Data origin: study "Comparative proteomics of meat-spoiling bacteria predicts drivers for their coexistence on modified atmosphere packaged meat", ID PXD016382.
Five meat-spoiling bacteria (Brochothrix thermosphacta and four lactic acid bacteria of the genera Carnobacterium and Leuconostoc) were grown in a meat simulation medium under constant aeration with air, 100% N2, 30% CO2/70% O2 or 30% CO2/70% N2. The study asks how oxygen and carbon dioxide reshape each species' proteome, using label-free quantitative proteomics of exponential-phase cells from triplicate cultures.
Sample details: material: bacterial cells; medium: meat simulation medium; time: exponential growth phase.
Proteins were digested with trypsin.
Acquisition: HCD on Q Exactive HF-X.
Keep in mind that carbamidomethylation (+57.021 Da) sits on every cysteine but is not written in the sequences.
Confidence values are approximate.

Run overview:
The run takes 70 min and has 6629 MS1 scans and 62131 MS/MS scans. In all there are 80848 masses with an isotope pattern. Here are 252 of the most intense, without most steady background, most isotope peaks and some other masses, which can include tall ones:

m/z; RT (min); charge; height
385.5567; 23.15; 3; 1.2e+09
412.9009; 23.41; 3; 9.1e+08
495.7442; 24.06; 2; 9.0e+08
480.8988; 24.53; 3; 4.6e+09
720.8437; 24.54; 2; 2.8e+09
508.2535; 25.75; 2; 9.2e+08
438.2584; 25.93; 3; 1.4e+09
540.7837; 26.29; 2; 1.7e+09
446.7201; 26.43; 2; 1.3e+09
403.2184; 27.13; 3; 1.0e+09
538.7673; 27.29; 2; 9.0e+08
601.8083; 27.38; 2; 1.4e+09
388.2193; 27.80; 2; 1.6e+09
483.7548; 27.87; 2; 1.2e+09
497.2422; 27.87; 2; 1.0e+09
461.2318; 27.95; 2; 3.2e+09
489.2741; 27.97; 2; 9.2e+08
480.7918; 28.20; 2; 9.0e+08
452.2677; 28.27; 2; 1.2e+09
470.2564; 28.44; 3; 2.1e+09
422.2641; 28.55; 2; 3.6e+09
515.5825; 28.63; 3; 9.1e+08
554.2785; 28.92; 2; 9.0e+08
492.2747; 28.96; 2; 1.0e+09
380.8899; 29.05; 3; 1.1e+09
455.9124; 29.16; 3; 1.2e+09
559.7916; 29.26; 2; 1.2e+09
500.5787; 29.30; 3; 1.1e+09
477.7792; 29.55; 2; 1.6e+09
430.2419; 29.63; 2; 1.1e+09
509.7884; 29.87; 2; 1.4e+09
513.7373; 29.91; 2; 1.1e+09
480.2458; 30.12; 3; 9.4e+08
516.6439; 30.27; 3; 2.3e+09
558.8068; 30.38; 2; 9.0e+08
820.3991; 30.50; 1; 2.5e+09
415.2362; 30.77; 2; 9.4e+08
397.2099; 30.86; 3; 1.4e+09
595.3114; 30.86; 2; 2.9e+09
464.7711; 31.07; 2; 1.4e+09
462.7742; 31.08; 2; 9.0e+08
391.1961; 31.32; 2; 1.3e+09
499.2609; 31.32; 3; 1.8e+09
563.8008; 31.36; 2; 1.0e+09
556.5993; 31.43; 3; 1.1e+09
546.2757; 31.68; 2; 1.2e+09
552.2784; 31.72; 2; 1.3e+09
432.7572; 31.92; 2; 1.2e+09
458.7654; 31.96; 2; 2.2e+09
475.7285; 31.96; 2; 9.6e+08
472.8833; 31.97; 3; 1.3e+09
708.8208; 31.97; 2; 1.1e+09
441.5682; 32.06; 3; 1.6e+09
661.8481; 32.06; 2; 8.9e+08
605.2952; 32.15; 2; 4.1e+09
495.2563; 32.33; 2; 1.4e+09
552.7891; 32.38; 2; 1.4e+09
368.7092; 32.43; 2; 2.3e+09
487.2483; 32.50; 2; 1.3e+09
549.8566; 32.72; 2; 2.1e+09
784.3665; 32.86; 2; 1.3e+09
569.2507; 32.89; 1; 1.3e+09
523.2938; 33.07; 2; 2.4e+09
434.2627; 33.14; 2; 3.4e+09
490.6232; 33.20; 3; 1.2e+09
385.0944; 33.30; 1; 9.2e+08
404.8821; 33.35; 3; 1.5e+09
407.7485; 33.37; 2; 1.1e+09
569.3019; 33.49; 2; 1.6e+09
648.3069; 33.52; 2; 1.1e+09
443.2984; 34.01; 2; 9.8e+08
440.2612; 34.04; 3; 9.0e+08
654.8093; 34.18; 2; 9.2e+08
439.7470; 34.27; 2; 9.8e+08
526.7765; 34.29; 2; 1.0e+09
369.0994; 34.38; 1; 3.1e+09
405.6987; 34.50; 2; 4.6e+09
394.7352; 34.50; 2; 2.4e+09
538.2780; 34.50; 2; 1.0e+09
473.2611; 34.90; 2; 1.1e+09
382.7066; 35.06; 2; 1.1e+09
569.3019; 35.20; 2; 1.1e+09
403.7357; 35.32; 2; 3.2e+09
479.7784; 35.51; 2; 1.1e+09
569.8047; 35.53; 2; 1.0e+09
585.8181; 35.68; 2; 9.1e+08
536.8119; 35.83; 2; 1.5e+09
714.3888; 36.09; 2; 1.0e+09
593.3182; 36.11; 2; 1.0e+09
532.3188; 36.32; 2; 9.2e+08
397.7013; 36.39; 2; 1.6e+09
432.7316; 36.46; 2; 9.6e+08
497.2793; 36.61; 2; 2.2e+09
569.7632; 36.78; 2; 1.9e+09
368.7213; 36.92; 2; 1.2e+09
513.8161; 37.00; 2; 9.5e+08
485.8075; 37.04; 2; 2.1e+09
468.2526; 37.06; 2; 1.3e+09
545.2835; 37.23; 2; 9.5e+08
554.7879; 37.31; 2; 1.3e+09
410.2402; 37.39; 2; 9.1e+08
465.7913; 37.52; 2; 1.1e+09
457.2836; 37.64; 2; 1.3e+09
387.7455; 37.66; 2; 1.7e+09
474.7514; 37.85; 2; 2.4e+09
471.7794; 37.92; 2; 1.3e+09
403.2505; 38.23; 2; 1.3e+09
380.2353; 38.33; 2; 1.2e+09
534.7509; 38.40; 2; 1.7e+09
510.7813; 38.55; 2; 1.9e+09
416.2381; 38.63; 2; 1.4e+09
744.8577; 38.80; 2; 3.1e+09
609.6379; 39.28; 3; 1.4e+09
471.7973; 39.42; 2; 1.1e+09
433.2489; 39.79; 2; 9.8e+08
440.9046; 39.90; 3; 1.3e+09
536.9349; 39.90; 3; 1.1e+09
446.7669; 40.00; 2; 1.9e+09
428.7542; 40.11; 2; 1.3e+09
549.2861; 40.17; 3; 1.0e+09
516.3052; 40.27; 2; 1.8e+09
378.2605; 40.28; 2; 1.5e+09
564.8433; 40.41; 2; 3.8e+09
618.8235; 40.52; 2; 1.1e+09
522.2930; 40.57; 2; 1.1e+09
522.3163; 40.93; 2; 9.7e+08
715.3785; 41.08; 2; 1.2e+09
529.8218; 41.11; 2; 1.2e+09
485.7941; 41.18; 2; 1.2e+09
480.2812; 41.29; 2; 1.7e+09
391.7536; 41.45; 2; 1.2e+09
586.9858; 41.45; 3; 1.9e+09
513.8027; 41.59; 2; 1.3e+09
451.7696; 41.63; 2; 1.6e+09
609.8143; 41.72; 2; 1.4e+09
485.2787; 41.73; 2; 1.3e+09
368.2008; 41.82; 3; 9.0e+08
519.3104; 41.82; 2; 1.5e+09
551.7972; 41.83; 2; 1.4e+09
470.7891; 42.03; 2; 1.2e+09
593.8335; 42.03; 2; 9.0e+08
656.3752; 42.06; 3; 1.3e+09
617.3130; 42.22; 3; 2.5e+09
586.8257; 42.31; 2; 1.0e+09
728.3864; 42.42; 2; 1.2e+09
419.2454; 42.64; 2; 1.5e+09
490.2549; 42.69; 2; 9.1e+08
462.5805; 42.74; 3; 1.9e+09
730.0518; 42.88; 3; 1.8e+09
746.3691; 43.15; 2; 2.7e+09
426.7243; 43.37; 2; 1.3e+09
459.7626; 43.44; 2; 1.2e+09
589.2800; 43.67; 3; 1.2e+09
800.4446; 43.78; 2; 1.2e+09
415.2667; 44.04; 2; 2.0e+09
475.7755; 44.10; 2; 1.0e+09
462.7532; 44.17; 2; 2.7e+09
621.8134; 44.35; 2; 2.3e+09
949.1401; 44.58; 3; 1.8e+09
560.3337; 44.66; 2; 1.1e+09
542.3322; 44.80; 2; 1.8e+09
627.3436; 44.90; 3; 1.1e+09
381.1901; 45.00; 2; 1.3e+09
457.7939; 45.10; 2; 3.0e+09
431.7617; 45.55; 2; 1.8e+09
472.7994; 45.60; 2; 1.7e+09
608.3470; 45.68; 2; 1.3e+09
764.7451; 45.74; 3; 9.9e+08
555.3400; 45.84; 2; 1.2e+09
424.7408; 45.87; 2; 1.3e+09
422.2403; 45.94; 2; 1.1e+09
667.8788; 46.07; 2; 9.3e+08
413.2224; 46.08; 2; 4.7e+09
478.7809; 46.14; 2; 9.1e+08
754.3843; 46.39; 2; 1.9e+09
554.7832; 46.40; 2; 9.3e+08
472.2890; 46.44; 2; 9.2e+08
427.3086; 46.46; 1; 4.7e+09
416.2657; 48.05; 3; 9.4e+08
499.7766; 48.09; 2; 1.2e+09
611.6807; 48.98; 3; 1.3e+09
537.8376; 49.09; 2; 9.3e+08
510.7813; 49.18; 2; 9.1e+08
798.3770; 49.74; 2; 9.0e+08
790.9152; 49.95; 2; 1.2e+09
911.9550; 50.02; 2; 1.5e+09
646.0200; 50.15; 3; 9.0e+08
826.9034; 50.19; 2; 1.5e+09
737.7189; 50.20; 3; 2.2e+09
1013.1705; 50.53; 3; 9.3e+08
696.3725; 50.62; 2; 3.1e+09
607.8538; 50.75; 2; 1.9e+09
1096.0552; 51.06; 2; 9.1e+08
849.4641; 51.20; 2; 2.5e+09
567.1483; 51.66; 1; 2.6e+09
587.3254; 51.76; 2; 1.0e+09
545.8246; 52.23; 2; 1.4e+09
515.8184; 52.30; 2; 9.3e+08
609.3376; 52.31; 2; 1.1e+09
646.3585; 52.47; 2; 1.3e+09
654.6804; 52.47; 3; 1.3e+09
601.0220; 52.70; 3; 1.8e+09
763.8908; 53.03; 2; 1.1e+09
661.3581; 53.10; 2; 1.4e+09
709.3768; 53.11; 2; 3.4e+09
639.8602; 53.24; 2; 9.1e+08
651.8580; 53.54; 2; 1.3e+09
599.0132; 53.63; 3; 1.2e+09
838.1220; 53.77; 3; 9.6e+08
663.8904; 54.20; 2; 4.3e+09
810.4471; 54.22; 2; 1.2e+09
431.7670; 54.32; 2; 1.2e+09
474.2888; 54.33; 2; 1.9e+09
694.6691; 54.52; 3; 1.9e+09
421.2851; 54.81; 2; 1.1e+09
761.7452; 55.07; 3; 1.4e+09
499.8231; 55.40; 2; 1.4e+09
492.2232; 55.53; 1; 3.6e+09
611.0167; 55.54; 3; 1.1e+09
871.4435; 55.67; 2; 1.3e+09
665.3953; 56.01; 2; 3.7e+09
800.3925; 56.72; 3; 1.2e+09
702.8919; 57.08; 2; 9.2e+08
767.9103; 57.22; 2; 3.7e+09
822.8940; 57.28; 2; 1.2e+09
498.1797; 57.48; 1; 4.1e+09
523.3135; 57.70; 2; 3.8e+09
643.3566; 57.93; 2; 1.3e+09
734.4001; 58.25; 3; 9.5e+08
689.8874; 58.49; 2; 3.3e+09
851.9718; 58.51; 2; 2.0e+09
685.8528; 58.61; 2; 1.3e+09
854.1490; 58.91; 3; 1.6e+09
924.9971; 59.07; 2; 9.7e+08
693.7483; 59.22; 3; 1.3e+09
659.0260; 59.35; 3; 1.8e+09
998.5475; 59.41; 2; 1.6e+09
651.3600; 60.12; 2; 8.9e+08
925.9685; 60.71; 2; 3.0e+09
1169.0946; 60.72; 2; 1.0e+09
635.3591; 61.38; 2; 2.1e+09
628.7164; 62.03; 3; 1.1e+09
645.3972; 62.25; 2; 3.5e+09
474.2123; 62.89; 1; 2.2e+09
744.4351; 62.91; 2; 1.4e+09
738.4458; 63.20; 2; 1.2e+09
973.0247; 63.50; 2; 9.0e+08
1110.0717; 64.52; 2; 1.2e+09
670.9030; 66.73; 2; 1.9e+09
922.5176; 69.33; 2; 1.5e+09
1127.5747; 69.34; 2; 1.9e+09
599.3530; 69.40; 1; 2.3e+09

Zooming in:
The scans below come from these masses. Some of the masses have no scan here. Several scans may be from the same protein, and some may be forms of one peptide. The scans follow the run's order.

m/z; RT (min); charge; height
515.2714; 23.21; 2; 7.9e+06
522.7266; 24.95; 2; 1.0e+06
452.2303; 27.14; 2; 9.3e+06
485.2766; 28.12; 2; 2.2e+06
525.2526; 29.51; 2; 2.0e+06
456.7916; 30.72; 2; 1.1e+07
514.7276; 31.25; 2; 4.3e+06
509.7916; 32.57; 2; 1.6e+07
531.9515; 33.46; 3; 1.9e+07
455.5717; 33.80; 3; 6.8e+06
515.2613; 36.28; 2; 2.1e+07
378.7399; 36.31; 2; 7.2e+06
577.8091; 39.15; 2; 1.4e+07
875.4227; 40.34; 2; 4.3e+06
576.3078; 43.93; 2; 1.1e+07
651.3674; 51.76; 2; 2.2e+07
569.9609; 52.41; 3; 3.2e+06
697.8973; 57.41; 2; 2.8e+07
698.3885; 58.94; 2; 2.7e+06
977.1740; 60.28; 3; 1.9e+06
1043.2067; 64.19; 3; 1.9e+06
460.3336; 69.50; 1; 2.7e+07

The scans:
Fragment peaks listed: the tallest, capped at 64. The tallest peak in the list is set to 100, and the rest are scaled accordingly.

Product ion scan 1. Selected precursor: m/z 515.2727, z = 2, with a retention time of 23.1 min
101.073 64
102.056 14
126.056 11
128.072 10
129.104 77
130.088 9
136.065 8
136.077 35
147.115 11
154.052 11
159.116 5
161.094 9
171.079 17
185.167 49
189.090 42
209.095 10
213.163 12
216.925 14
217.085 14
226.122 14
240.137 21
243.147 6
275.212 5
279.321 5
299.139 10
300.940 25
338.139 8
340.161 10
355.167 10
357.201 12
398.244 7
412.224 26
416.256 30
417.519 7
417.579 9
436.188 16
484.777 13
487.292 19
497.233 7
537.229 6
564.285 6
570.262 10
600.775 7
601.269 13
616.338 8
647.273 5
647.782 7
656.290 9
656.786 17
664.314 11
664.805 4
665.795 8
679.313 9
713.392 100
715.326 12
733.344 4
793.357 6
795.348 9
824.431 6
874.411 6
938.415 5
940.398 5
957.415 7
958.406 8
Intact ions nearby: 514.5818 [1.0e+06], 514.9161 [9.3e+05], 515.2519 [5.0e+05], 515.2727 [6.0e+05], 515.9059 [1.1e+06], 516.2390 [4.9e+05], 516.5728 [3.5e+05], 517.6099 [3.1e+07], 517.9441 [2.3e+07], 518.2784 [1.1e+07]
Annotation: 147.115 [y1 +K], 416.256 [y4 +PTA], 487.292 [y5 +A], 616.338 [y6 +E], 713.392 [y7 +P], 357.201 [y7^2+], 189.090 [b2 +TS], 129.104 [y1-H2O], 130.088 [y1-NH3], 398.244 [y4-H2O], 824.431 [y8-NH3], 412.224 [y8-H2O^2+], 171.079 [b2-H2O], 299.139 [b3-H2O], 161.094 [a2], 355.167 [internal QPE], 101.073 [Imm-Q], 102.056 [Imm-E]
Proposed peptide: TSQPEAPTAK
Reliability: 99%
Close rivals: none in contention
Source protein: SEC-C metal-binding domain-containing protein (RAK27_07635, A0AAW9JY25)

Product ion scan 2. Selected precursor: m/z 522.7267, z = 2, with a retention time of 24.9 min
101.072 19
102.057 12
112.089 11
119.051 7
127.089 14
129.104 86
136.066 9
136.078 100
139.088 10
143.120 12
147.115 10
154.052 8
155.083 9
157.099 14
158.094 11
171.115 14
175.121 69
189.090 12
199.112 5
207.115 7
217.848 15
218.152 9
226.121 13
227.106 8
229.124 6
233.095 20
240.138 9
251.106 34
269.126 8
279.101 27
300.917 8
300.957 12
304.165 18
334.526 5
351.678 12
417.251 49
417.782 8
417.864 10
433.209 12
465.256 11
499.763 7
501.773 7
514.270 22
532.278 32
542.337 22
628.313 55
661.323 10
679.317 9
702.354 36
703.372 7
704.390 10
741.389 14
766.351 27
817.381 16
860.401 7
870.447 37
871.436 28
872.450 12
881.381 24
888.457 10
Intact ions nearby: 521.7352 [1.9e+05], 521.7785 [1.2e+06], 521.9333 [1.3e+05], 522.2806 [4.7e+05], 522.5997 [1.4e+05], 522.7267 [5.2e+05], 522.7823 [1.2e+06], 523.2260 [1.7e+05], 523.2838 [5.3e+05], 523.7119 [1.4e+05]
Annotation: 175.121 [y1 +R], 304.165 [y2 +E], 433.209 [y3 +E], 532.278 [y4 +V], 679.317 [y5 +M[Oxidation]], 766.351 [y6 +S], 881.381 [y7 +D], 279.101 [b2 +YD], 158.094 [y1-NH3], 514.270 [y4-H2O], 702.354 [y6-CH4SO], 817.381 [y7-CH4SO], 251.106 [a2], 102.057 [Imm-E], 112.089 [Imm-R-NH3], 136.078 [Imm-Y]
Proposed peptide: YDSM[Oxidation]VEER
Reliability: 99%
Close rivals: none in contention
Source protein: ABC transporter ATP-binding protein (RAK27_02130, A0AAW9JUZ0)

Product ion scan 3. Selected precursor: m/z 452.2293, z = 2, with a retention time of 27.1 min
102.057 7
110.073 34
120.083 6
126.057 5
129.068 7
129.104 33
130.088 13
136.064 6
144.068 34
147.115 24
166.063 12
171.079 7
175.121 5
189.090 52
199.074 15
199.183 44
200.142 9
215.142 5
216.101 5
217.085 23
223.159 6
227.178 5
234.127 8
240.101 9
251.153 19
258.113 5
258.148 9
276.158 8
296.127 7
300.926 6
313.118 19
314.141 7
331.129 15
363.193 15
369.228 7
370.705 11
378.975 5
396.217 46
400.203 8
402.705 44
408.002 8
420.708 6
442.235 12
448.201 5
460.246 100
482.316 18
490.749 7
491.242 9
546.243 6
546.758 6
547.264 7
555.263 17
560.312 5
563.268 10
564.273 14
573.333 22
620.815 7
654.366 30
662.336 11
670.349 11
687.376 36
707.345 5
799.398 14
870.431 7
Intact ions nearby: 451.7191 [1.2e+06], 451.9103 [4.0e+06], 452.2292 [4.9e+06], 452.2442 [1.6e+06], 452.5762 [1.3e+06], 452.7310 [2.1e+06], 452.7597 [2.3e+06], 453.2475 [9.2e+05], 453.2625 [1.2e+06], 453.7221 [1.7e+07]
Annotation: 147.115 [y1 +K], 276.158 [y2 +E], 363.193 [y3 +S], 460.246 [y4 +P], 573.333 [y5 +L], 687.376 [y6 +N], 217.085 [b2 +DT], 331.129 [b3 +N], 129.104 [y1-H2O], 130.088 [y1-NH3], 258.148 [y2-H2O], 442.235 [y4-H2O], 670.349 [y6-NH3], 199.074 [b2-H2O], 313.118 [b3-H2O], 189.090 [a2], 296.127 [internal PSE-H2O], 314.141 [internal PSE], 102.057 [Imm-E]
Proposed peptide: DTNLPSEK
Reliability: 99%
Close rivals: none in contention
Source protein: TIGR01457 family HAD-type hydrolase (RAK27_00065, A0AAW9K3X3)
Probably co-isolated: LIEQAHVQCQK, 3+, precursor 451.91. Ions: 227.178 [b2], 563.268 [y4], 662.336 [y5], 799.398 [y6], 870.431 [y7]

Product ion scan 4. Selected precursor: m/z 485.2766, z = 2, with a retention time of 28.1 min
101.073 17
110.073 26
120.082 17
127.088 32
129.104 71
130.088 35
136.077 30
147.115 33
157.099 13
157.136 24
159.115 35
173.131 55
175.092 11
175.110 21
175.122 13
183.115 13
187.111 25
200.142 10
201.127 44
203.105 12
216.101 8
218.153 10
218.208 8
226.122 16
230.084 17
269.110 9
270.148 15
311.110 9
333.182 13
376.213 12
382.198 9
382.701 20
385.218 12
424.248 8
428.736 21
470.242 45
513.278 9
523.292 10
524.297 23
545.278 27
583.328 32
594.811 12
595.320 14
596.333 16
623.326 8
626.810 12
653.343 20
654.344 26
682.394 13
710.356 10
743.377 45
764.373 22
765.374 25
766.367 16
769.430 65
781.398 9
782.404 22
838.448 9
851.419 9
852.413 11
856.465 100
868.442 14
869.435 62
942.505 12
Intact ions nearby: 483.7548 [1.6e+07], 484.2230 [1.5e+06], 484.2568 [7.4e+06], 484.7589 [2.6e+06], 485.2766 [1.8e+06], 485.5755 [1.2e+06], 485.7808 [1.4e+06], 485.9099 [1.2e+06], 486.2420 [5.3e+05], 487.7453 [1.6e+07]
Annotation: 147.115 [y1 +K], 333.182 [y3 +AD], 470.242 [y4 +H], 583.328 [y5 +I], 682.394 [y6 +V], 769.430 [y7 +S], 385.218 [y7^2+], 856.465 [y8 +S], 428.736 [y8^2+], 201.127 [b2 +IS], 129.104 [y1-H2O], 130.088 [y1-NH3], 376.213 [y7-H2O^2+], 838.448 [y8-H2O], 183.115 [b2-H2O], 270.148 [b3-H2O], 173.131 [a2], 110.073 [Imm-H]
Proposed peptide: ISSVIHADK
Reliability: 98%
Close rivals: none in contention
Source protein: ABC transporter ATP-binding protein (RAK27_02130, A0AAW9JUZ0)

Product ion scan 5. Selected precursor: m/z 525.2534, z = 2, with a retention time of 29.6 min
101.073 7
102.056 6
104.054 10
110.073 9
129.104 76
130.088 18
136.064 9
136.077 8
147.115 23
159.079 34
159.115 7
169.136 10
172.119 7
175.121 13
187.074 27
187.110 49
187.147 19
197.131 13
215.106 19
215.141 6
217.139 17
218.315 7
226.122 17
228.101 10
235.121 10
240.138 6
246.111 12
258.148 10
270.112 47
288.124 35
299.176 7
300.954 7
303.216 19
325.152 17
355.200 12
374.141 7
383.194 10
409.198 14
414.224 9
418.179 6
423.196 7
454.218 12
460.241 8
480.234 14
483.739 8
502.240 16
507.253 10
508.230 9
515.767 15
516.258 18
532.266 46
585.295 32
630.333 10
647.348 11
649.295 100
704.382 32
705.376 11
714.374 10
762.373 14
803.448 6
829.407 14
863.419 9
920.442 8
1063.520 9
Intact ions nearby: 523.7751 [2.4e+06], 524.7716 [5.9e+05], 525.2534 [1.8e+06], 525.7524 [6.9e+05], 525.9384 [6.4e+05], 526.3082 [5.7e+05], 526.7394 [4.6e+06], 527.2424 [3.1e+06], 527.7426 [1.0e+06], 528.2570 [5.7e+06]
Annotation: 147.115 [y1 +K], 423.196 [y3 +M[Oxidation]E], 649.295 [y5 +PE], 325.152 [y5^2+], 762.373 [y6 +L], 863.419 [y7 +T], 187.074 [b2 +DA], 288.124 [b3 +T], 129.104 [y1-H2O], 130.088 [y1-NH3], 258.148 [y2-H2O], 585.295 [y5-CH4SO], 270.112 [b3-H2O], 383.194 [b4-H2O], 159.079 [a2], 374.141 [internal PEM[Oxidation]], 102.056 [Imm-E], 104.054 [Imm-M]
Proposed peptide: DATLPEM[Oxidation]EK
Reliability: 99%
Close rivals: none in contention
Source protein: ABC transporter ATP-binding protein (RAK27_02130, A0AAW9JUZ0)

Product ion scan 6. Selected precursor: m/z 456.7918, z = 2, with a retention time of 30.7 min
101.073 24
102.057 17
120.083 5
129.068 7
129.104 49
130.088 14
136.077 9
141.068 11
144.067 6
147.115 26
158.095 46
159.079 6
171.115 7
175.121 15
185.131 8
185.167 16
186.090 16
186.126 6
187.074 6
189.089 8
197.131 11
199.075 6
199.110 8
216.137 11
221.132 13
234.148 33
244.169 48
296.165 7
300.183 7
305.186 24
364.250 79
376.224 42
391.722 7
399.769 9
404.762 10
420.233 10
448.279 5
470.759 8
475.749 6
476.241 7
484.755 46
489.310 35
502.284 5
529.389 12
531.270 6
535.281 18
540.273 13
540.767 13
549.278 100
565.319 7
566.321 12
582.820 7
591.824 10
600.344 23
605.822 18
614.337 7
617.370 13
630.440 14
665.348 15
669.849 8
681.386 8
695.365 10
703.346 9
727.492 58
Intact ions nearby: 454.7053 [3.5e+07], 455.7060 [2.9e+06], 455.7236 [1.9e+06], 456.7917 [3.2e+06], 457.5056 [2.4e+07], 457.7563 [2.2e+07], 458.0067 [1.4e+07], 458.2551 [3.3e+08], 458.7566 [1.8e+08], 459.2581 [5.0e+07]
Annotation: 175.121 [y1 +R], 529.389 [y4 +LLK], 630.440 [y5 +T], 727.492 [y6 +P], 364.250 [y6^2+], 399.769 [y7^2+ +A], 186.090 [b2 +NA], 158.095 [a2], 448.279 [precursor-NH3^2+]
Proposed peptide: NAPTLLKR
Reliability: 99%
Close rivals: none in contention
Source protein: SEC-C metal-binding domain-containing protein (RAK27_07635, A0AAW9JY25)

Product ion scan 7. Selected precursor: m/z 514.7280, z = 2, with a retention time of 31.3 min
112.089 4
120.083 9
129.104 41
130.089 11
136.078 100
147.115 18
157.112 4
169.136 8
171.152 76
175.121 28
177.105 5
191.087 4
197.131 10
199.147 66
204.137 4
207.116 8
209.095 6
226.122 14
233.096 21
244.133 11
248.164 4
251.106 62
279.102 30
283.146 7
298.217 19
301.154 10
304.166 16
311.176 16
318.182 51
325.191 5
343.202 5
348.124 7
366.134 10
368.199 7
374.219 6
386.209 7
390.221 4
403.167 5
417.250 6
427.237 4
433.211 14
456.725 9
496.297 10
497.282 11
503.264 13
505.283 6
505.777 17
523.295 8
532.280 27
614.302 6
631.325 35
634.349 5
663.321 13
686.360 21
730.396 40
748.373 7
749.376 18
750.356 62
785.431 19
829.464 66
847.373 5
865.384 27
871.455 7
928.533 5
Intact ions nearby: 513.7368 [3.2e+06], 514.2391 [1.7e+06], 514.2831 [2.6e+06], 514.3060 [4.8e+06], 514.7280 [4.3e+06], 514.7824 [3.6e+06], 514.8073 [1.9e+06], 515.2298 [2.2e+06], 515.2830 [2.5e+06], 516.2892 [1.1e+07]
Against scan 2, the neutral mass is about 16.00 Da lighter. The peaks in common include that scan's b2, y1, y2, y3 and y4. Moved by the same mass: scan 2's y5 to 663.321, y6 to 750.356, y7 to 865.384.
Annotation: 175.121 [y1 +R], 304.166 [y2 +E], 433.211 [y3 +E], 532.280 [y4 +V], 663.321 [y5 +M], 750.356 [y6 +S], 865.384 [y7 +D], 279.102 [b2 +YD], 366.134 [b3 +S], 157.112 [y1-H2O], 847.373 [y7-H2O], 348.124 [b3-H2O], 251.106 [a2], 112.089 [Imm-R-NH3], 136.078 [Imm-Y]
Proposed peptide: YDSMVEER
Reliability: 99%
Close rivals: none in contention
Source protein: ABC transporter ATP-binding protein (RAK27_02130, A0AAW9JUZ0)
Probably co-isolated: VVVVQEAQR, 2+, precursor 514.31. Ions: 199.147 [b2], 298.217 [b3], 374.219 [y3], 503.264 [y4], 631.325 [y5], 730.396 [y6], 829.464 [y7], 928.533 [y8]

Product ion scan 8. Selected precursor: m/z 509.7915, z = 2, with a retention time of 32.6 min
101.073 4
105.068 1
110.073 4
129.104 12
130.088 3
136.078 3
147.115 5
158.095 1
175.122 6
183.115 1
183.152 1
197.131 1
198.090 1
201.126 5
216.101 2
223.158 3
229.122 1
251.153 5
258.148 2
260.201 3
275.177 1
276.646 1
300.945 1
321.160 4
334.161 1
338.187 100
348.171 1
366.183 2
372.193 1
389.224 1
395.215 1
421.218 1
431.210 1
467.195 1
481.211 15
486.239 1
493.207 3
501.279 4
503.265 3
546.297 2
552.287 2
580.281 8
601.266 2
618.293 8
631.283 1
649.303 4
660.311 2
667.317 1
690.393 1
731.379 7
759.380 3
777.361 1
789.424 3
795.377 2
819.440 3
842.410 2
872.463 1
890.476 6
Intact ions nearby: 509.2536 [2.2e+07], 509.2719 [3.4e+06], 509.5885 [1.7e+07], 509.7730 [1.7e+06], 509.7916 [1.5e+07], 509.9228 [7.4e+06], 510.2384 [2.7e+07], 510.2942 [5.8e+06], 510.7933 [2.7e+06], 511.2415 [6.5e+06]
Annotation: 147.115 [y1 +K], 260.201 [y2 +I], 690.393 [y6], 819.440 [y7 +E], 890.476 [y8 +A], 660.311 [b6], 759.380 [b7 +V], 872.463 [b8 +I], 129.104 [y1-H2O], 130.088 [y1-NH3], 183.115 [b2-NH3], 501.279 [precursor-NH3^2+]
Proposed peptide: KAEMEAVIK
Reliability: 90%
Close rivals: none in contention
Source protein: SEC-C metal-binding domain-containing protein (RAK27_07635, A0AAW9JY25)

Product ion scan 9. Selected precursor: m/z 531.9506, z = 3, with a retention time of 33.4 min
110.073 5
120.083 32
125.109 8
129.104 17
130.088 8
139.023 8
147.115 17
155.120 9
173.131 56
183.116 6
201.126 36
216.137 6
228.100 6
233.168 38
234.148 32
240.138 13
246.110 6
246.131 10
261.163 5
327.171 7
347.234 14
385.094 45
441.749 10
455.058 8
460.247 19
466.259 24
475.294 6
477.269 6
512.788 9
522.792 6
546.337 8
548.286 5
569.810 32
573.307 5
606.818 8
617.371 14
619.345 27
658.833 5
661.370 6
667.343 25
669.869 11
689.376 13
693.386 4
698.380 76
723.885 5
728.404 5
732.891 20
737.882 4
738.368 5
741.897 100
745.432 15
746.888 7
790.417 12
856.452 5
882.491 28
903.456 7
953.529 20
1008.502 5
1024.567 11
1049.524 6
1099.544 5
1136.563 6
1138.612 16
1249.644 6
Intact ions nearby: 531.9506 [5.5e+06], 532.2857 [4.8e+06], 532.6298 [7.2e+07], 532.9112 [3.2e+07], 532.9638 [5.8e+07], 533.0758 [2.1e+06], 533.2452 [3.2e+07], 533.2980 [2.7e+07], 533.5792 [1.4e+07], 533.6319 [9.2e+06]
Annotation: 147.115 [y1 +K], 460.247 [y4 +PSE], 903.456 [y8], 573.307 [y10^2+ +NK], 667.343 [y12^2+ +ST], 723.885 [y13^2+ +I], 261.163 [b2 +FI], 129.104 [y1-H2O], 130.088 [y1-NH3], 658.833 [y12-NH3^2+], 233.168 [a2], 120.083 [Imm-F]
Proposed peptide: FISTNKDTNLPSEK
Reliability: 85%
Close rivals: none in contention
Source protein: TIGR01457 family HAD-type hydrolase (RAK27_00065, A0AAW9K3X3)
Probably co-isolated: LSGTVNAAHQAAQLSK, 3+, precursor 532.63. Ions: 201.126 [b2], 234.148 [y2], 347.234 [y3], 475.294 [y4], 617.371 [y6], 745.432 [y7], 882.491 [y8], 953.529 [y9], 1024.567 [y10], 1138.612 [y11], 1249.644 [b13]

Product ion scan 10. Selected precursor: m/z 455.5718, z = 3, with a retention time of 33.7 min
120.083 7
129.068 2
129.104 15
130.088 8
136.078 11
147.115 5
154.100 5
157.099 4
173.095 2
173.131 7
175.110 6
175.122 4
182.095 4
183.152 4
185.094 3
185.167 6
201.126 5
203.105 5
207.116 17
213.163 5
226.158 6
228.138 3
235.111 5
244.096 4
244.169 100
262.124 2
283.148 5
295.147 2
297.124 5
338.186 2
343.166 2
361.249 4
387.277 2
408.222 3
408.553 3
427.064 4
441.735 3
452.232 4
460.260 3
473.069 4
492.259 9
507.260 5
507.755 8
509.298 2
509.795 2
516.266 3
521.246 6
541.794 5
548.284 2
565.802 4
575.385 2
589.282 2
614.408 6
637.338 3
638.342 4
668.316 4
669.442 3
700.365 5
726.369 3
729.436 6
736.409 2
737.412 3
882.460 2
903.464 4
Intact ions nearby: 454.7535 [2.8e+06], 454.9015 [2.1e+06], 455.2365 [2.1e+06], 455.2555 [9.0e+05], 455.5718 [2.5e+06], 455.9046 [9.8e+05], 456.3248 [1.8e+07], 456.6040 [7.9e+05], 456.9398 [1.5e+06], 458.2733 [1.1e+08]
Annotation: 175.122 [y1 +R], 903.464 [y7], 452.232 [y7^2+], 516.266 [y8^2+ +Q], 565.802 [y9^2+ +V], 235.111 [b2 +SF], 507.260 [y8-H2O^2+], 507.755 [y8-NH3^2+], 207.116 [a2], 120.083 [Imm-F]
Proposed peptide: SFVQEDNELKR
Reliability: 90%
Close rivals: none in contention
Source protein: ABC transporter ATP-binding protein (RAK27_02130, A0AAW9JUZ0)

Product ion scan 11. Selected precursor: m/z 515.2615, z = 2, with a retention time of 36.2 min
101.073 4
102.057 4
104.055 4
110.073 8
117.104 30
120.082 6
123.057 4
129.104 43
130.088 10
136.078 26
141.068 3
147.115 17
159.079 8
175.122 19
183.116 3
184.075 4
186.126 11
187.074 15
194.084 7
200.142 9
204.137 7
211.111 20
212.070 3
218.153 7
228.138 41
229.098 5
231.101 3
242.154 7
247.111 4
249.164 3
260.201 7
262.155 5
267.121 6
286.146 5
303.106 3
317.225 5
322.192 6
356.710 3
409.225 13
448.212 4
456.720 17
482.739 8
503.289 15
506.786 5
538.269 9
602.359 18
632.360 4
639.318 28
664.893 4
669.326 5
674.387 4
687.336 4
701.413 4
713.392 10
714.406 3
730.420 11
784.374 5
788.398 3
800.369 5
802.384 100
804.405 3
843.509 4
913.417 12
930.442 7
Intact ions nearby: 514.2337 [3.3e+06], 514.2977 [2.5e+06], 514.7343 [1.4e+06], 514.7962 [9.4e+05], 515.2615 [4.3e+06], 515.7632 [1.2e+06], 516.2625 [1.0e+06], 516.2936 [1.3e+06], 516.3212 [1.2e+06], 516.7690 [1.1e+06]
Annotation: 175.122 [y1 +R], 262.155 [y2 +S], 409.225 [y3 +F], 538.269 [y4 +E], 639.318 [y5 +T], 802.384 [y6 +Y], 930.442 [y7 +Q], 228.138 [b2 +VQ], 784.374 [y6-H2O], 913.417 [y7-NH3], 456.720 [y7-H2O^2+], 211.111 [b2-NH3], 200.142 [a2], 231.101 [internal TE], 101.073 [Imm-Q], 102.057 [Imm-E], 120.082 [Imm-F], 136.078 [Imm-Y]
Proposed peptide: VQYTEFSR
Reliability: 99%
Close rivals: none in contention
Source protein: SEC-C metal-binding domain-containing protein (RAK27_07635, A0AAW9JY25)

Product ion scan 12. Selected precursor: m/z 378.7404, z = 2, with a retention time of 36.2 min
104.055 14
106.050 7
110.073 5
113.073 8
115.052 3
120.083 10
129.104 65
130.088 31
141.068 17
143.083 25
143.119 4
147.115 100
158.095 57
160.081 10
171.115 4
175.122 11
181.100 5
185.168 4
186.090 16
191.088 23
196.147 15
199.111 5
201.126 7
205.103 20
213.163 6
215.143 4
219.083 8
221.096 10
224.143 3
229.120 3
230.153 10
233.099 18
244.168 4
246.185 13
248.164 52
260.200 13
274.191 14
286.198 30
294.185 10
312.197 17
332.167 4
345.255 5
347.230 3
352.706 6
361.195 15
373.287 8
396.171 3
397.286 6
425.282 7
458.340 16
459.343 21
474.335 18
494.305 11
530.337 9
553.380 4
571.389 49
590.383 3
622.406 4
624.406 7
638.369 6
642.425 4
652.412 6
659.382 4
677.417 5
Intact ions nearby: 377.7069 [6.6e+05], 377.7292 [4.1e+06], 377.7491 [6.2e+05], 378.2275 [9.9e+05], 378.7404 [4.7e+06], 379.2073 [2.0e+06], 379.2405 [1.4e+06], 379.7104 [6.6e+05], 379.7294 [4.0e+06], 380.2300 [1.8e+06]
Against scan 6, the neutral mass is about 156.10 Da lighter. Shared peaks include that scan's b2. Moved by the same mass, divided by the ion's charge: scan 6's y4 to 373.287 (y3 here), y5 to 474.335 (y4 here), y6 to 571.389 (y5 here), y6^2+ to 286.198 (y5^2+ here).
Annotation: 147.115 [y1 +K], 260.200 [y2 +L], 373.287 [y3 +L], 474.335 [y4 +T], 571.389 [y5 +P], 286.198 [y5^2+], 642.425 [y6 +A], 186.090 [b2 +NA], 129.104 [y1-H2O], 130.088 [y1-NH3], 553.380 [y5-H2O], 158.095 [a2], 294.185 [internal PTL-H2O], 312.197 [internal PTL], 425.282 [internal PTLL]
Proposed peptide: NAPTLLK
Reliability: 99%
Close rivals: none in contention
Source protein: SEC-C metal-binding domain-containing protein (RAK27_07635, A0AAW9JY25)

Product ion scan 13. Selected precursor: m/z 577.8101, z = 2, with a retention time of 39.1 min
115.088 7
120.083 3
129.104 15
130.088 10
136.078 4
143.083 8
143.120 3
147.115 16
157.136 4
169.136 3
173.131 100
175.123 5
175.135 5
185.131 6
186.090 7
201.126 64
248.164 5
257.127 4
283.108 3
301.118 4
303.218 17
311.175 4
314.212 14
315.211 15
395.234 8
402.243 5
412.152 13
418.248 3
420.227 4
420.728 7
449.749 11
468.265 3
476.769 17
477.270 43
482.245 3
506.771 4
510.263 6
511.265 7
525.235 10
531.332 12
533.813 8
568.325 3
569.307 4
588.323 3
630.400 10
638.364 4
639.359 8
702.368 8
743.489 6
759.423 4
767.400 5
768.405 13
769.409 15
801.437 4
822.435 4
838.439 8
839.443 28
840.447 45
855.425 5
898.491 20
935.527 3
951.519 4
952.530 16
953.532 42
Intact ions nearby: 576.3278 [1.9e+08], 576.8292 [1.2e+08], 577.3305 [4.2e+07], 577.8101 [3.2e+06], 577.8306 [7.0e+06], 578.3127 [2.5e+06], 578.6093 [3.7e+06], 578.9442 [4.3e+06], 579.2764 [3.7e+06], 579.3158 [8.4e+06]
Annotation: 147.115 [y1 +K], 402.243 [y4 +SPA], 588.323 [y5 +W], 702.368 [y6 +N], 801.437 [y7 +V], 898.491 [y8 +P], 449.749 [y8^2+], 506.771 [y9^2+ +N], 143.083 [b2 +AA], 257.127 [b3 +N], 129.104 [y1-H2O], 130.088 [y1-NH3], 201.126 [y2-NH3], 115.088 [a2], 311.175 [internal NPV]
Proposed peptide: AANPVNWSPAK
Reliability: 99%
Close rivals: none in contention
Source protein: SEC-C metal-binding domain-containing protein (RAK27_07635, A0AAW9JY25)
Probably co-isolated: SLLAEKDFTK, 2+, precursor 576.33. Ions: 248.164 [y2], 314.212 [b3], 395.234 [y3], 510.263 [y4], 638.364 [y5], 767.400 [y6], 838.439 [y7]

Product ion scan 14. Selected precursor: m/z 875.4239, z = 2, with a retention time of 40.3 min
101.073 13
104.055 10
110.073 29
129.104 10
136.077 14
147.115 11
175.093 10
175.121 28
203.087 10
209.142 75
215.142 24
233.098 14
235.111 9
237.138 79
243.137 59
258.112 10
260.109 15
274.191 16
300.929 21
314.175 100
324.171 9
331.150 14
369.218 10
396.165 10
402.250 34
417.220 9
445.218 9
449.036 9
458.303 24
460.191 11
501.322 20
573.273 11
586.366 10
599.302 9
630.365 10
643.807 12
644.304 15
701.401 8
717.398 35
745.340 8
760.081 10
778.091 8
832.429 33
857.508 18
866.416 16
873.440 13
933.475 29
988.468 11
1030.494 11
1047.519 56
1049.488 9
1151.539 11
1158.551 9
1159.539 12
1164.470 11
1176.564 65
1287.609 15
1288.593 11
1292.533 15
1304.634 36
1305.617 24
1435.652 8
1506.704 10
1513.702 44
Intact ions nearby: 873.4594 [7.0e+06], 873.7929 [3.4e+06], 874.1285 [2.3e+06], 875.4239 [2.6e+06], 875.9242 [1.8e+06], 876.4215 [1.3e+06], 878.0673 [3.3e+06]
Annotation: 147.115 [y1 +K], 458.303 [y4 +PTL], 586.366 [y5 +Q], 873.440 [y8 +GDD], 988.468 [y9 +D], 1151.539 [y10 +Y], 1513.702 [y13 +SFQ], 237.138 [b2 +HV], 324.171 [b3 +S], 599.302 [b5 +FQ], 1164.470 [b10], 1292.533 [b11 +Q], 129.104 [y1-H2O], 745.340 [b6-NH3], 209.142 [a2], 866.416 [precursor-H2O^2+], 101.073 [Imm-Q], 110.073 [Imm-H], 136.077 [Imm-Y]
Proposed peptide: HVSFQYDGDDQPTLK
Reliability: 98%
Close rivals: none in contention
Source protein: ABC transporter ATP-binding protein (RAK27_02130, A0AAW9JUZ0)
Probably co-isolated: LEAMQENTDSEVQVR, 2+, precursor 874.92. Ions: 175.121 [y1], 243.137 [b2], 274.191 [y2], 314.175 [b3], 402.250 [y3], 445.218 [b4], 501.322 [y4], 573.273 [b5], 630.365 [y5], 717.398 [y6], 832.429 [y7], 933.475 [y8], 1047.519 [y9], 1176.564 [y10], 1506.704 [y13]

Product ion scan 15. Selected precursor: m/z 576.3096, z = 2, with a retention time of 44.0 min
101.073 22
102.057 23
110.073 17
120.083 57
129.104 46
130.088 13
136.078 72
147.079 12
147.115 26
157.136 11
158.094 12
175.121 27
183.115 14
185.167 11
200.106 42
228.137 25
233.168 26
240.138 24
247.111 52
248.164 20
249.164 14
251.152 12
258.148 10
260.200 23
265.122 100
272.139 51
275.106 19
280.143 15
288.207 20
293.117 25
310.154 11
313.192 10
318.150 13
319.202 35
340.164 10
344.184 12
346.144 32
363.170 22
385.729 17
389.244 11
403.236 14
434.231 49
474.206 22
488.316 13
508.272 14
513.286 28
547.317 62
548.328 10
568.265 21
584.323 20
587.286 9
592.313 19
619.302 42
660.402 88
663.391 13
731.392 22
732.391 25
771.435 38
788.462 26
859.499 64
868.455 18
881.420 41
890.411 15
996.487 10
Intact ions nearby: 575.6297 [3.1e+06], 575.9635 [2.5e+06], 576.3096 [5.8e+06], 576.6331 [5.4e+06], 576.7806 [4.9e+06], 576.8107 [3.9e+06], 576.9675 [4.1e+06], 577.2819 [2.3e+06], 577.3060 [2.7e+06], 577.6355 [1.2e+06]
Annotation: 147.115 [y1 +K], 248.164 [y2 +T], 319.202 [y3 +A], 434.231 [y4 +D], 547.317 [y5 +L], 660.402 [y6 +L], 788.462 [y7 +Q], 859.499 [y8 +A], 293.117 [b2 +EY], 129.104 [y1-H2O], 130.088 [y1-NH3], 771.435 [y7-NH3], 385.729 [y7-H2O^2+], 275.106 [b2-H2O], 346.144 [b3-H2O], 474.206 [b4-H2O], 587.286 [b5-H2O], 102.057 [a1], 265.122 [a2], 200.106 [internal AQ], 313.192 [internal AQL], 363.170 [internal YAQ], 101.073 [Imm-Q], 136.078 [Imm-Y]
Proposed peptide: EYAQLLDATK
Reliability: 99%
Close rivals: none in contention
Source protein: SEC-C metal-binding domain-containing protein (RAK27_07635, A0AAW9JY25)

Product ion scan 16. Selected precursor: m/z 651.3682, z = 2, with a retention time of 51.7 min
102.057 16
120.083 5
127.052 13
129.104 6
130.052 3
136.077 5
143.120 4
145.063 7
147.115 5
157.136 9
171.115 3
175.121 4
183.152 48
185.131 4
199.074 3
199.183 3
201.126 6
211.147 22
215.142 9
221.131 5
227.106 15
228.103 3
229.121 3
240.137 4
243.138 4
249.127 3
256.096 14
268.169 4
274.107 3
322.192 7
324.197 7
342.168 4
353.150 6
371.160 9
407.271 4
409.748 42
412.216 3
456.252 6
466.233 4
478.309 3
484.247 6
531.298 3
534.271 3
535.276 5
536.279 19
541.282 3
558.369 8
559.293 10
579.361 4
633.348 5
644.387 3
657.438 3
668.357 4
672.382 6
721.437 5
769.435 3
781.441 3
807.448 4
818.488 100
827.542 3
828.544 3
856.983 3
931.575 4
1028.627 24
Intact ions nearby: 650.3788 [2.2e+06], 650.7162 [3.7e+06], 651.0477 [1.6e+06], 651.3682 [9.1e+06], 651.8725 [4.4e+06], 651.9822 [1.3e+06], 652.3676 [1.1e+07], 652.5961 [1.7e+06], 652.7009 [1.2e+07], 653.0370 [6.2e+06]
Annotation: 147.115 [y1 +K], 407.271 [y3 +FI], 478.309 [y4 +A], 579.361 [y5 +T], 721.437 [y7 +AA], 818.488 [y8 +P], 409.748 [y8^2+], 931.575 [y9 +I], 1028.627 [y10 +P], 145.063 [b2 +GS], 274.107 [b3 +E], 371.160 [b4 +P], 484.247 [b5 +I], 129.104 [y1-H2O], 127.052 [b2-H2O], 256.096 [b3-H2O], 353.150 [b4-H2O], 466.233 [b5-H2O], 456.252 [a5], 183.152 [internal PI-CO], 211.147 [internal PI], 227.106 [internal EP], 240.137 [internal PAA], 559.293 [internal PAATAF], 102.057 [Imm-E], 120.083 [Imm-F]
Proposed peptide: GSEPIPAATAFIK
Reliability: 99%
Close rivals: none in contention
Source protein: TIGR01457 family HAD-type hydrolase (RAK27_00065, A0AAW9K3X3)

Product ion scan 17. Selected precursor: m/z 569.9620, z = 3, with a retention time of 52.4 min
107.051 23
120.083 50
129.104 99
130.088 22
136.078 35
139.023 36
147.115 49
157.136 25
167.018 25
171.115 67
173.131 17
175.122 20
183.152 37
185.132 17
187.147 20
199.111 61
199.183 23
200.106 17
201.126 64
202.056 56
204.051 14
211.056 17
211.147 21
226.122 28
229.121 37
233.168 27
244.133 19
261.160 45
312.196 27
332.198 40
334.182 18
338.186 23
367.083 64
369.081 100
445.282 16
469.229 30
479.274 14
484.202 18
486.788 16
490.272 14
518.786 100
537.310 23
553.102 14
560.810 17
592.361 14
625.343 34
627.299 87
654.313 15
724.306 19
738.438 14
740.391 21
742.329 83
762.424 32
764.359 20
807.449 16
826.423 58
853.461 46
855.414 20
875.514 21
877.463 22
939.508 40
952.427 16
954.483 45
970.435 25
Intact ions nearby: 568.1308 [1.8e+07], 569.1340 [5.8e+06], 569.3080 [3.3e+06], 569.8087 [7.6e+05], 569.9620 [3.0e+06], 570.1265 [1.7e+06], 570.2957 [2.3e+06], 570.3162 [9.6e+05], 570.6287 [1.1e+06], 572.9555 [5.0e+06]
Annotation: 175.122 [y1 +R], 338.186 [y2 +Y], 469.229 [y3 +M], 627.299 [y5 +GT], 742.329 [y6 +D], 855.414 [y7 +L], 970.435 [y8 +D], 625.343 [b5], 853.461 [b7 +ID], 952.427 [y8-H2O], 334.182 [internal GYL], 136.078 [Imm-Y]
Proposed peptide: YKGYLIDLDGTMYR
Reliability: 99%
Close rivals: none in contention
Source protein: TIGR01457 family HAD-type hydrolase (RAK27_00065, A0AAW9K3X3)

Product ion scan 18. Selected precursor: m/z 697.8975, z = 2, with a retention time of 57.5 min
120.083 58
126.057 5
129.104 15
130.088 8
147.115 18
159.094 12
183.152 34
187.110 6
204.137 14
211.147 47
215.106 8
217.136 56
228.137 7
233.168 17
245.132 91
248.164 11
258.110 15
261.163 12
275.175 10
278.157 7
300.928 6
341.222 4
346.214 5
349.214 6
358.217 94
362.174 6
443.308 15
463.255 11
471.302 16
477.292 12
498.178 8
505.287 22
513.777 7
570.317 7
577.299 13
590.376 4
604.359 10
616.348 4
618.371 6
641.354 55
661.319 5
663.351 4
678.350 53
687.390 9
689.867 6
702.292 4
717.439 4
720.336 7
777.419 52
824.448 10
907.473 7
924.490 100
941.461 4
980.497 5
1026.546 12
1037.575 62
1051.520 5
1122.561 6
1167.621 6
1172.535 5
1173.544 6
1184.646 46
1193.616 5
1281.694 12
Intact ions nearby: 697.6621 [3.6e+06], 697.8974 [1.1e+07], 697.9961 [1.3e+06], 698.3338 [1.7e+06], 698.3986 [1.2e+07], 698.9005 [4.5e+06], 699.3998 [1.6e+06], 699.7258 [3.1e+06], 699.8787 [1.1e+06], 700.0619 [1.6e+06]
Annotation: 147.115 [y1 +K], 248.164 [y2 +T], 349.214 [y3 +T], 463.255 [y4 +N], 577.299 [y5 +N], 678.350 [y6 +T], 777.419 [y7 +V], 924.490 [y8 +F], 1037.575 [y9 +L], 1184.646 [y10 +F], 1281.694 [y11 +P], 641.354 [y11^2+], 211.147 [b2 +IP], 358.217 [b3 +F], 471.302 [b4 +L], 618.371 [b5 +F], 717.439 [b6 +V], 129.104 [y1-H2O], 130.088 [y1-NH3], 661.319 [y6-NH3], 1167.621 [y10-NH3], 183.152 [a2], 443.308 [a4], 590.376 [a5], 217.136 [internal PF-CO], 233.168 [internal FL-CO], 245.132 [internal PF], 261.163 [internal FL], 505.287 [internal PFLF], 604.359 [internal PFLFV], 120.083 [Imm-F]
Proposed peptide: IPFLFVTNNTTK
Reliability: 99%
Close rivals: none in contention
Source protein: TIGR01457 family HAD-type hydrolase (RAK27_00065, A0AAW9K3X3)

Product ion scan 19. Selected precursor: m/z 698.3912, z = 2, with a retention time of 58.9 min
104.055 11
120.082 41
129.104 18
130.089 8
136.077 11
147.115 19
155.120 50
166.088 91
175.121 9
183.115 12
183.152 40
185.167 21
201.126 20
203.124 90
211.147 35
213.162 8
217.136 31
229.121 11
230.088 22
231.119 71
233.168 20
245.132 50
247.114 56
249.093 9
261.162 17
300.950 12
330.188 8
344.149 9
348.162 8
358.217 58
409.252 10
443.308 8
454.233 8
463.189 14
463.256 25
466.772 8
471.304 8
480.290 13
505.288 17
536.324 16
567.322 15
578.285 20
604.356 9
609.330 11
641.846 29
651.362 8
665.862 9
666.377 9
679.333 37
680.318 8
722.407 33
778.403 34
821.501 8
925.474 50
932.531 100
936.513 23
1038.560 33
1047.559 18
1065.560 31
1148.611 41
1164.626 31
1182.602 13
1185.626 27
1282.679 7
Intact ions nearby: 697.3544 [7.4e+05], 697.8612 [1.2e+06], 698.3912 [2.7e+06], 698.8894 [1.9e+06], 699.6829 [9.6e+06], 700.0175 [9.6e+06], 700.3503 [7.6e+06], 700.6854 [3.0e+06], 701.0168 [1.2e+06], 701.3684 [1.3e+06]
Compared with scan 18, this peptide measures about 0.99 Da heavier. Recurring here: that scan's b2, b3, b4, y1 and y4. Shifted by that mass: that scan's y5 to 578.285, y6 to 679.333, y7 to 778.403, y8 to 925.474, y9 to 1038.560.
Annotation: 147.115 [y1 +K], 463.256 [y4 +NTT], 578.285 [y5 +N[Deamidated]], 679.333 [y6 +T], 778.403 [y7 +V], 925.474 [y8 +F], 1038.560 [y9 +L], 1185.626 [y10 +F], 1282.679 [y11 +P], 641.846 [y11^2+], 211.147 [b2 +IP], 358.217 [b3 +F], 471.304 [b4 +L], 1047.559 [b9], 1148.611 [b10 +T], 129.104 [y1-H2O], 130.089 [y1-NH3], 454.233 [y8-H2O^2+], 183.152 [a2], 443.308 [a4], 505.288 [internal PFLF], 604.356 [internal PFLFV], 120.082 [Imm-F]
Proposed peptide: IPFLFVTN[Deamidated]NTTK
Reliability: 95%
Close rivals: none in contention
Source protein: TIGR01457 family HAD-type hydrolase (RAK27_00065, A0AAW9K3X3)

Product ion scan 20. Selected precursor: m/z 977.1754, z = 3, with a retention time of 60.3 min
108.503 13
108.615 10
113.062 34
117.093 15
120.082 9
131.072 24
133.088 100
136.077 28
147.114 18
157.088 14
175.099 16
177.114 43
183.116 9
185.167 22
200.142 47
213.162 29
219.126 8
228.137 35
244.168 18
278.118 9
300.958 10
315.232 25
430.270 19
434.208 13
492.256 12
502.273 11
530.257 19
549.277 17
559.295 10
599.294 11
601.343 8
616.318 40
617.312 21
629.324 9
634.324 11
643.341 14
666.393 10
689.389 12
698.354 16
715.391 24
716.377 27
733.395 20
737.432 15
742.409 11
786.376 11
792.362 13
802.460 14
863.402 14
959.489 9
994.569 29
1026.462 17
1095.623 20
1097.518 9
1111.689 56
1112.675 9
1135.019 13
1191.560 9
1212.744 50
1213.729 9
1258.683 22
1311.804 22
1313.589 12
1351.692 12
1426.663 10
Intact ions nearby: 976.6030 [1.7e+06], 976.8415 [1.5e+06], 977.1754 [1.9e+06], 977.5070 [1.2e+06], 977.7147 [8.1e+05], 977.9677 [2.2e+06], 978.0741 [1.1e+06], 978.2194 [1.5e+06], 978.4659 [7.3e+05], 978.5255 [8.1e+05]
Annotation: 147.114 [y1 +K], 666.393 [y6], 737.432 [y7 +A], 994.569 [y10 +GSI], 1095.623 [y11 +T], 1258.683 [y12 +Y], 228.137 [b2 +NL], 530.257 [b5 +STN], 792.362 [b7 +FD], 786.376 [b14^2+], 200.142 [a2], 120.082 [Imm-F], 136.077 [Imm-Y]
Proposed peptide: NLSTNFDIHVTEAEVYTGSIATAAYLK as its M+1 isotope
Reliability: 90%
Close rivals: none in contention
Source protein: TIGR01457 family HAD-type hydrolase (RAK27_00065, A0AAW9K3X3)

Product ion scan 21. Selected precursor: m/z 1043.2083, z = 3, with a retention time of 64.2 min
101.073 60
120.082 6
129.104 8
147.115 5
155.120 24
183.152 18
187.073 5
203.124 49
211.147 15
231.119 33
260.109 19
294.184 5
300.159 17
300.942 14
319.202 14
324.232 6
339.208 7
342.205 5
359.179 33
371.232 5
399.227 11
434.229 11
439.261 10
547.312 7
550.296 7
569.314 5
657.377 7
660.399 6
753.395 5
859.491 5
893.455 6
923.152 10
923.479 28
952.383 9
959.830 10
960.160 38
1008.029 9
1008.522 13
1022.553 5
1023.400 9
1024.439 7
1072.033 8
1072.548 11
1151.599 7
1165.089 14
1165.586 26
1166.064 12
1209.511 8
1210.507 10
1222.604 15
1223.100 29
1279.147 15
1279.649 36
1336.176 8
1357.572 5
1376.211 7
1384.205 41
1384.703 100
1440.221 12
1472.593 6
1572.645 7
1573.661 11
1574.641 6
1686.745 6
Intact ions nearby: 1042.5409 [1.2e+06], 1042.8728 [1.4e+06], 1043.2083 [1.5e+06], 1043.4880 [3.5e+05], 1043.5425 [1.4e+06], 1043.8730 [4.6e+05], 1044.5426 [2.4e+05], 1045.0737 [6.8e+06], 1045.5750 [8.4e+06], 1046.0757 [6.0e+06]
Annotation: 147.115 [y1 +K], 319.202 [y3 +AT], 434.229 [y4 +D], 547.312 [y5 +L], 660.399 [y6 +L], 859.491 [y8 +AQ], 1022.553 [y9 +Y], 1151.599 [y10 +E], 1008.029 [y17^2+], 1072.033 [y18^2+ +Q], 1165.089 [y19^2+ +W], 1222.604 [y20^2+ +D], 1279.147 [y21^2+ +L], 1384.205 [y23^2+ +PI], 231.119 [b2 +VM], 359.179 [b3 +Q], 569.314 [b5 +PI], 129.104 [y1-H2O], 203.124 [a2], 300.159 [internal LDA], 324.232 [internal PIL], 339.208 [internal QPI], 342.205 [internal ILD], 439.261 [internal PILD], 753.395 [internal PILDWQ], 101.073 [Imm-Q], 120.082 [Imm-F], 1008.522 [y17^2+ M+1], 1165.586 [y19^2+ M+1], 1223.100 [y20^2+ M+1], 1279.649 [y21^2+ M+1], 1384.703 [y23^2+ M+1]
Proposed peptide: VMQPILDWQTEFEQTKEYAQLLDATK as its M+2 isotope
Reliability: 95%
Close rivals: none in contention
Source protein: SEC-C metal-binding domain-containing protein (RAK27_07635, A0AAW9JY25)

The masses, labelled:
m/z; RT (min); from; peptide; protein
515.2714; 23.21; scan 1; TSQPEAPTAK; SEC-C metal-binding domain-containing protein (A0AAW9JY25)
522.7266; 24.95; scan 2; YDSM[Oxidation]VEER; ABC transporter ATP-binding protein (A0AAW9JUZ0)
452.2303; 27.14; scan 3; DTNLPSEK; TIGR01457 family HAD-type hydrolase (A0AAW9K3X3)
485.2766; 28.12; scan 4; ISSVIHADK; ABC transporter ATP-binding protein (A0AAW9JUZ0)
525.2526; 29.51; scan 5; DATLPEM[Oxidation]EK; ABC transporter ATP-binding protein (A0AAW9JUZ0)
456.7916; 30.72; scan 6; NAPTLLKR; SEC-C metal-binding domain-containing protein (A0AAW9JY25)
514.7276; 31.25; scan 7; YDSMVEER; ABC transporter ATP-binding protein (A0AAW9JUZ0)
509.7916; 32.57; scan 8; KAEMEAVIK; SEC-C metal-binding domain-containing protein (A0AAW9JY25)
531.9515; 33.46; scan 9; FISTNKDTNLPSEK; TIGR01457 family HAD-type hydrolase (A0AAW9K3X3)
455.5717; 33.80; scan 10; SFVQEDNELKR; ABC transporter ATP-binding protein (A0AAW9JUZ0)
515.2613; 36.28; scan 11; VQYTEFSR; SEC-C metal-binding domain-containing protein (A0AAW9JY25)
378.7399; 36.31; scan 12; NAPTLLK; SEC-C metal-binding domain-containing protein (A0AAW9JY25)
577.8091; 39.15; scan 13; AANPVNWSPAK; SEC-C metal-binding domain-containing protein (A0AAW9JY25)
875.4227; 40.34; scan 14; HVSFQYDGDDQPTLK; ABC transporter ATP-binding protein (A0AAW9JUZ0)
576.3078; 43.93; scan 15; EYAQLLDATK; SEC-C metal-binding domain-containing protein (A0AAW9JY25)
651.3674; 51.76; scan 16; GSEPIPAATAFIK; TIGR01457 family HAD-type hydrolase (A0AAW9K3X3)
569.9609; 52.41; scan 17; YKGYLIDLDGTMYR; TIGR01457 family HAD-type hydrolase (A0AAW9K3X3)
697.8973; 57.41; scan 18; IPFLFVTNNTTK; TIGR01457 family HAD-type hydrolase (A0AAW9K3X3)
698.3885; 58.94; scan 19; IPFLFVTN[Deamidated]NTTK; TIGR01457 family HAD-type hydrolase (A0AAW9K3X3)
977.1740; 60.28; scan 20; NLSTNFDIHVTEAEVYTGSIATAAYLK as its M+1 isotope; TIGR01457 family HAD-type hydrolase (A0AAW9K3X3)
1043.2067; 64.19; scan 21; VMQPILDWQTEFEQTKEYAQLLDATK as its M+2 isotope; SEC-C metal-binding domain-containing protein (A0AAW9JY25)
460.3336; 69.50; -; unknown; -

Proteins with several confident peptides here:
- Scans 1, 6, 8, 11, 12, 13, 15 and 21: 8 peptides of SEC-C metal-binding domain-containing protein (RAK27_07635, A0AAW9JY25). These scans cover residues 12-37, 50-57, 108-115 and 127-156 of its 201 residues.
- Scans 2, 4, 5, 7, 10 and 14: 5 peptides of ABC transporter ATP-binding protein (RAK27_02130, A0AAW9JUZ0). These scans cover residues 206-216, 334-348, 431-439, 457-464 and 526-534 of its 573 residues.
- Scans 3, 9, 16, 17, 18, 19 and 20: 6 peptides of TIGR01457 family HAD-type hydrolase (RAK27_00065, A0AAW9K3X3). These scans cover residues 3-29, 36-47, 55-81 and 142-155 of its 254 residues.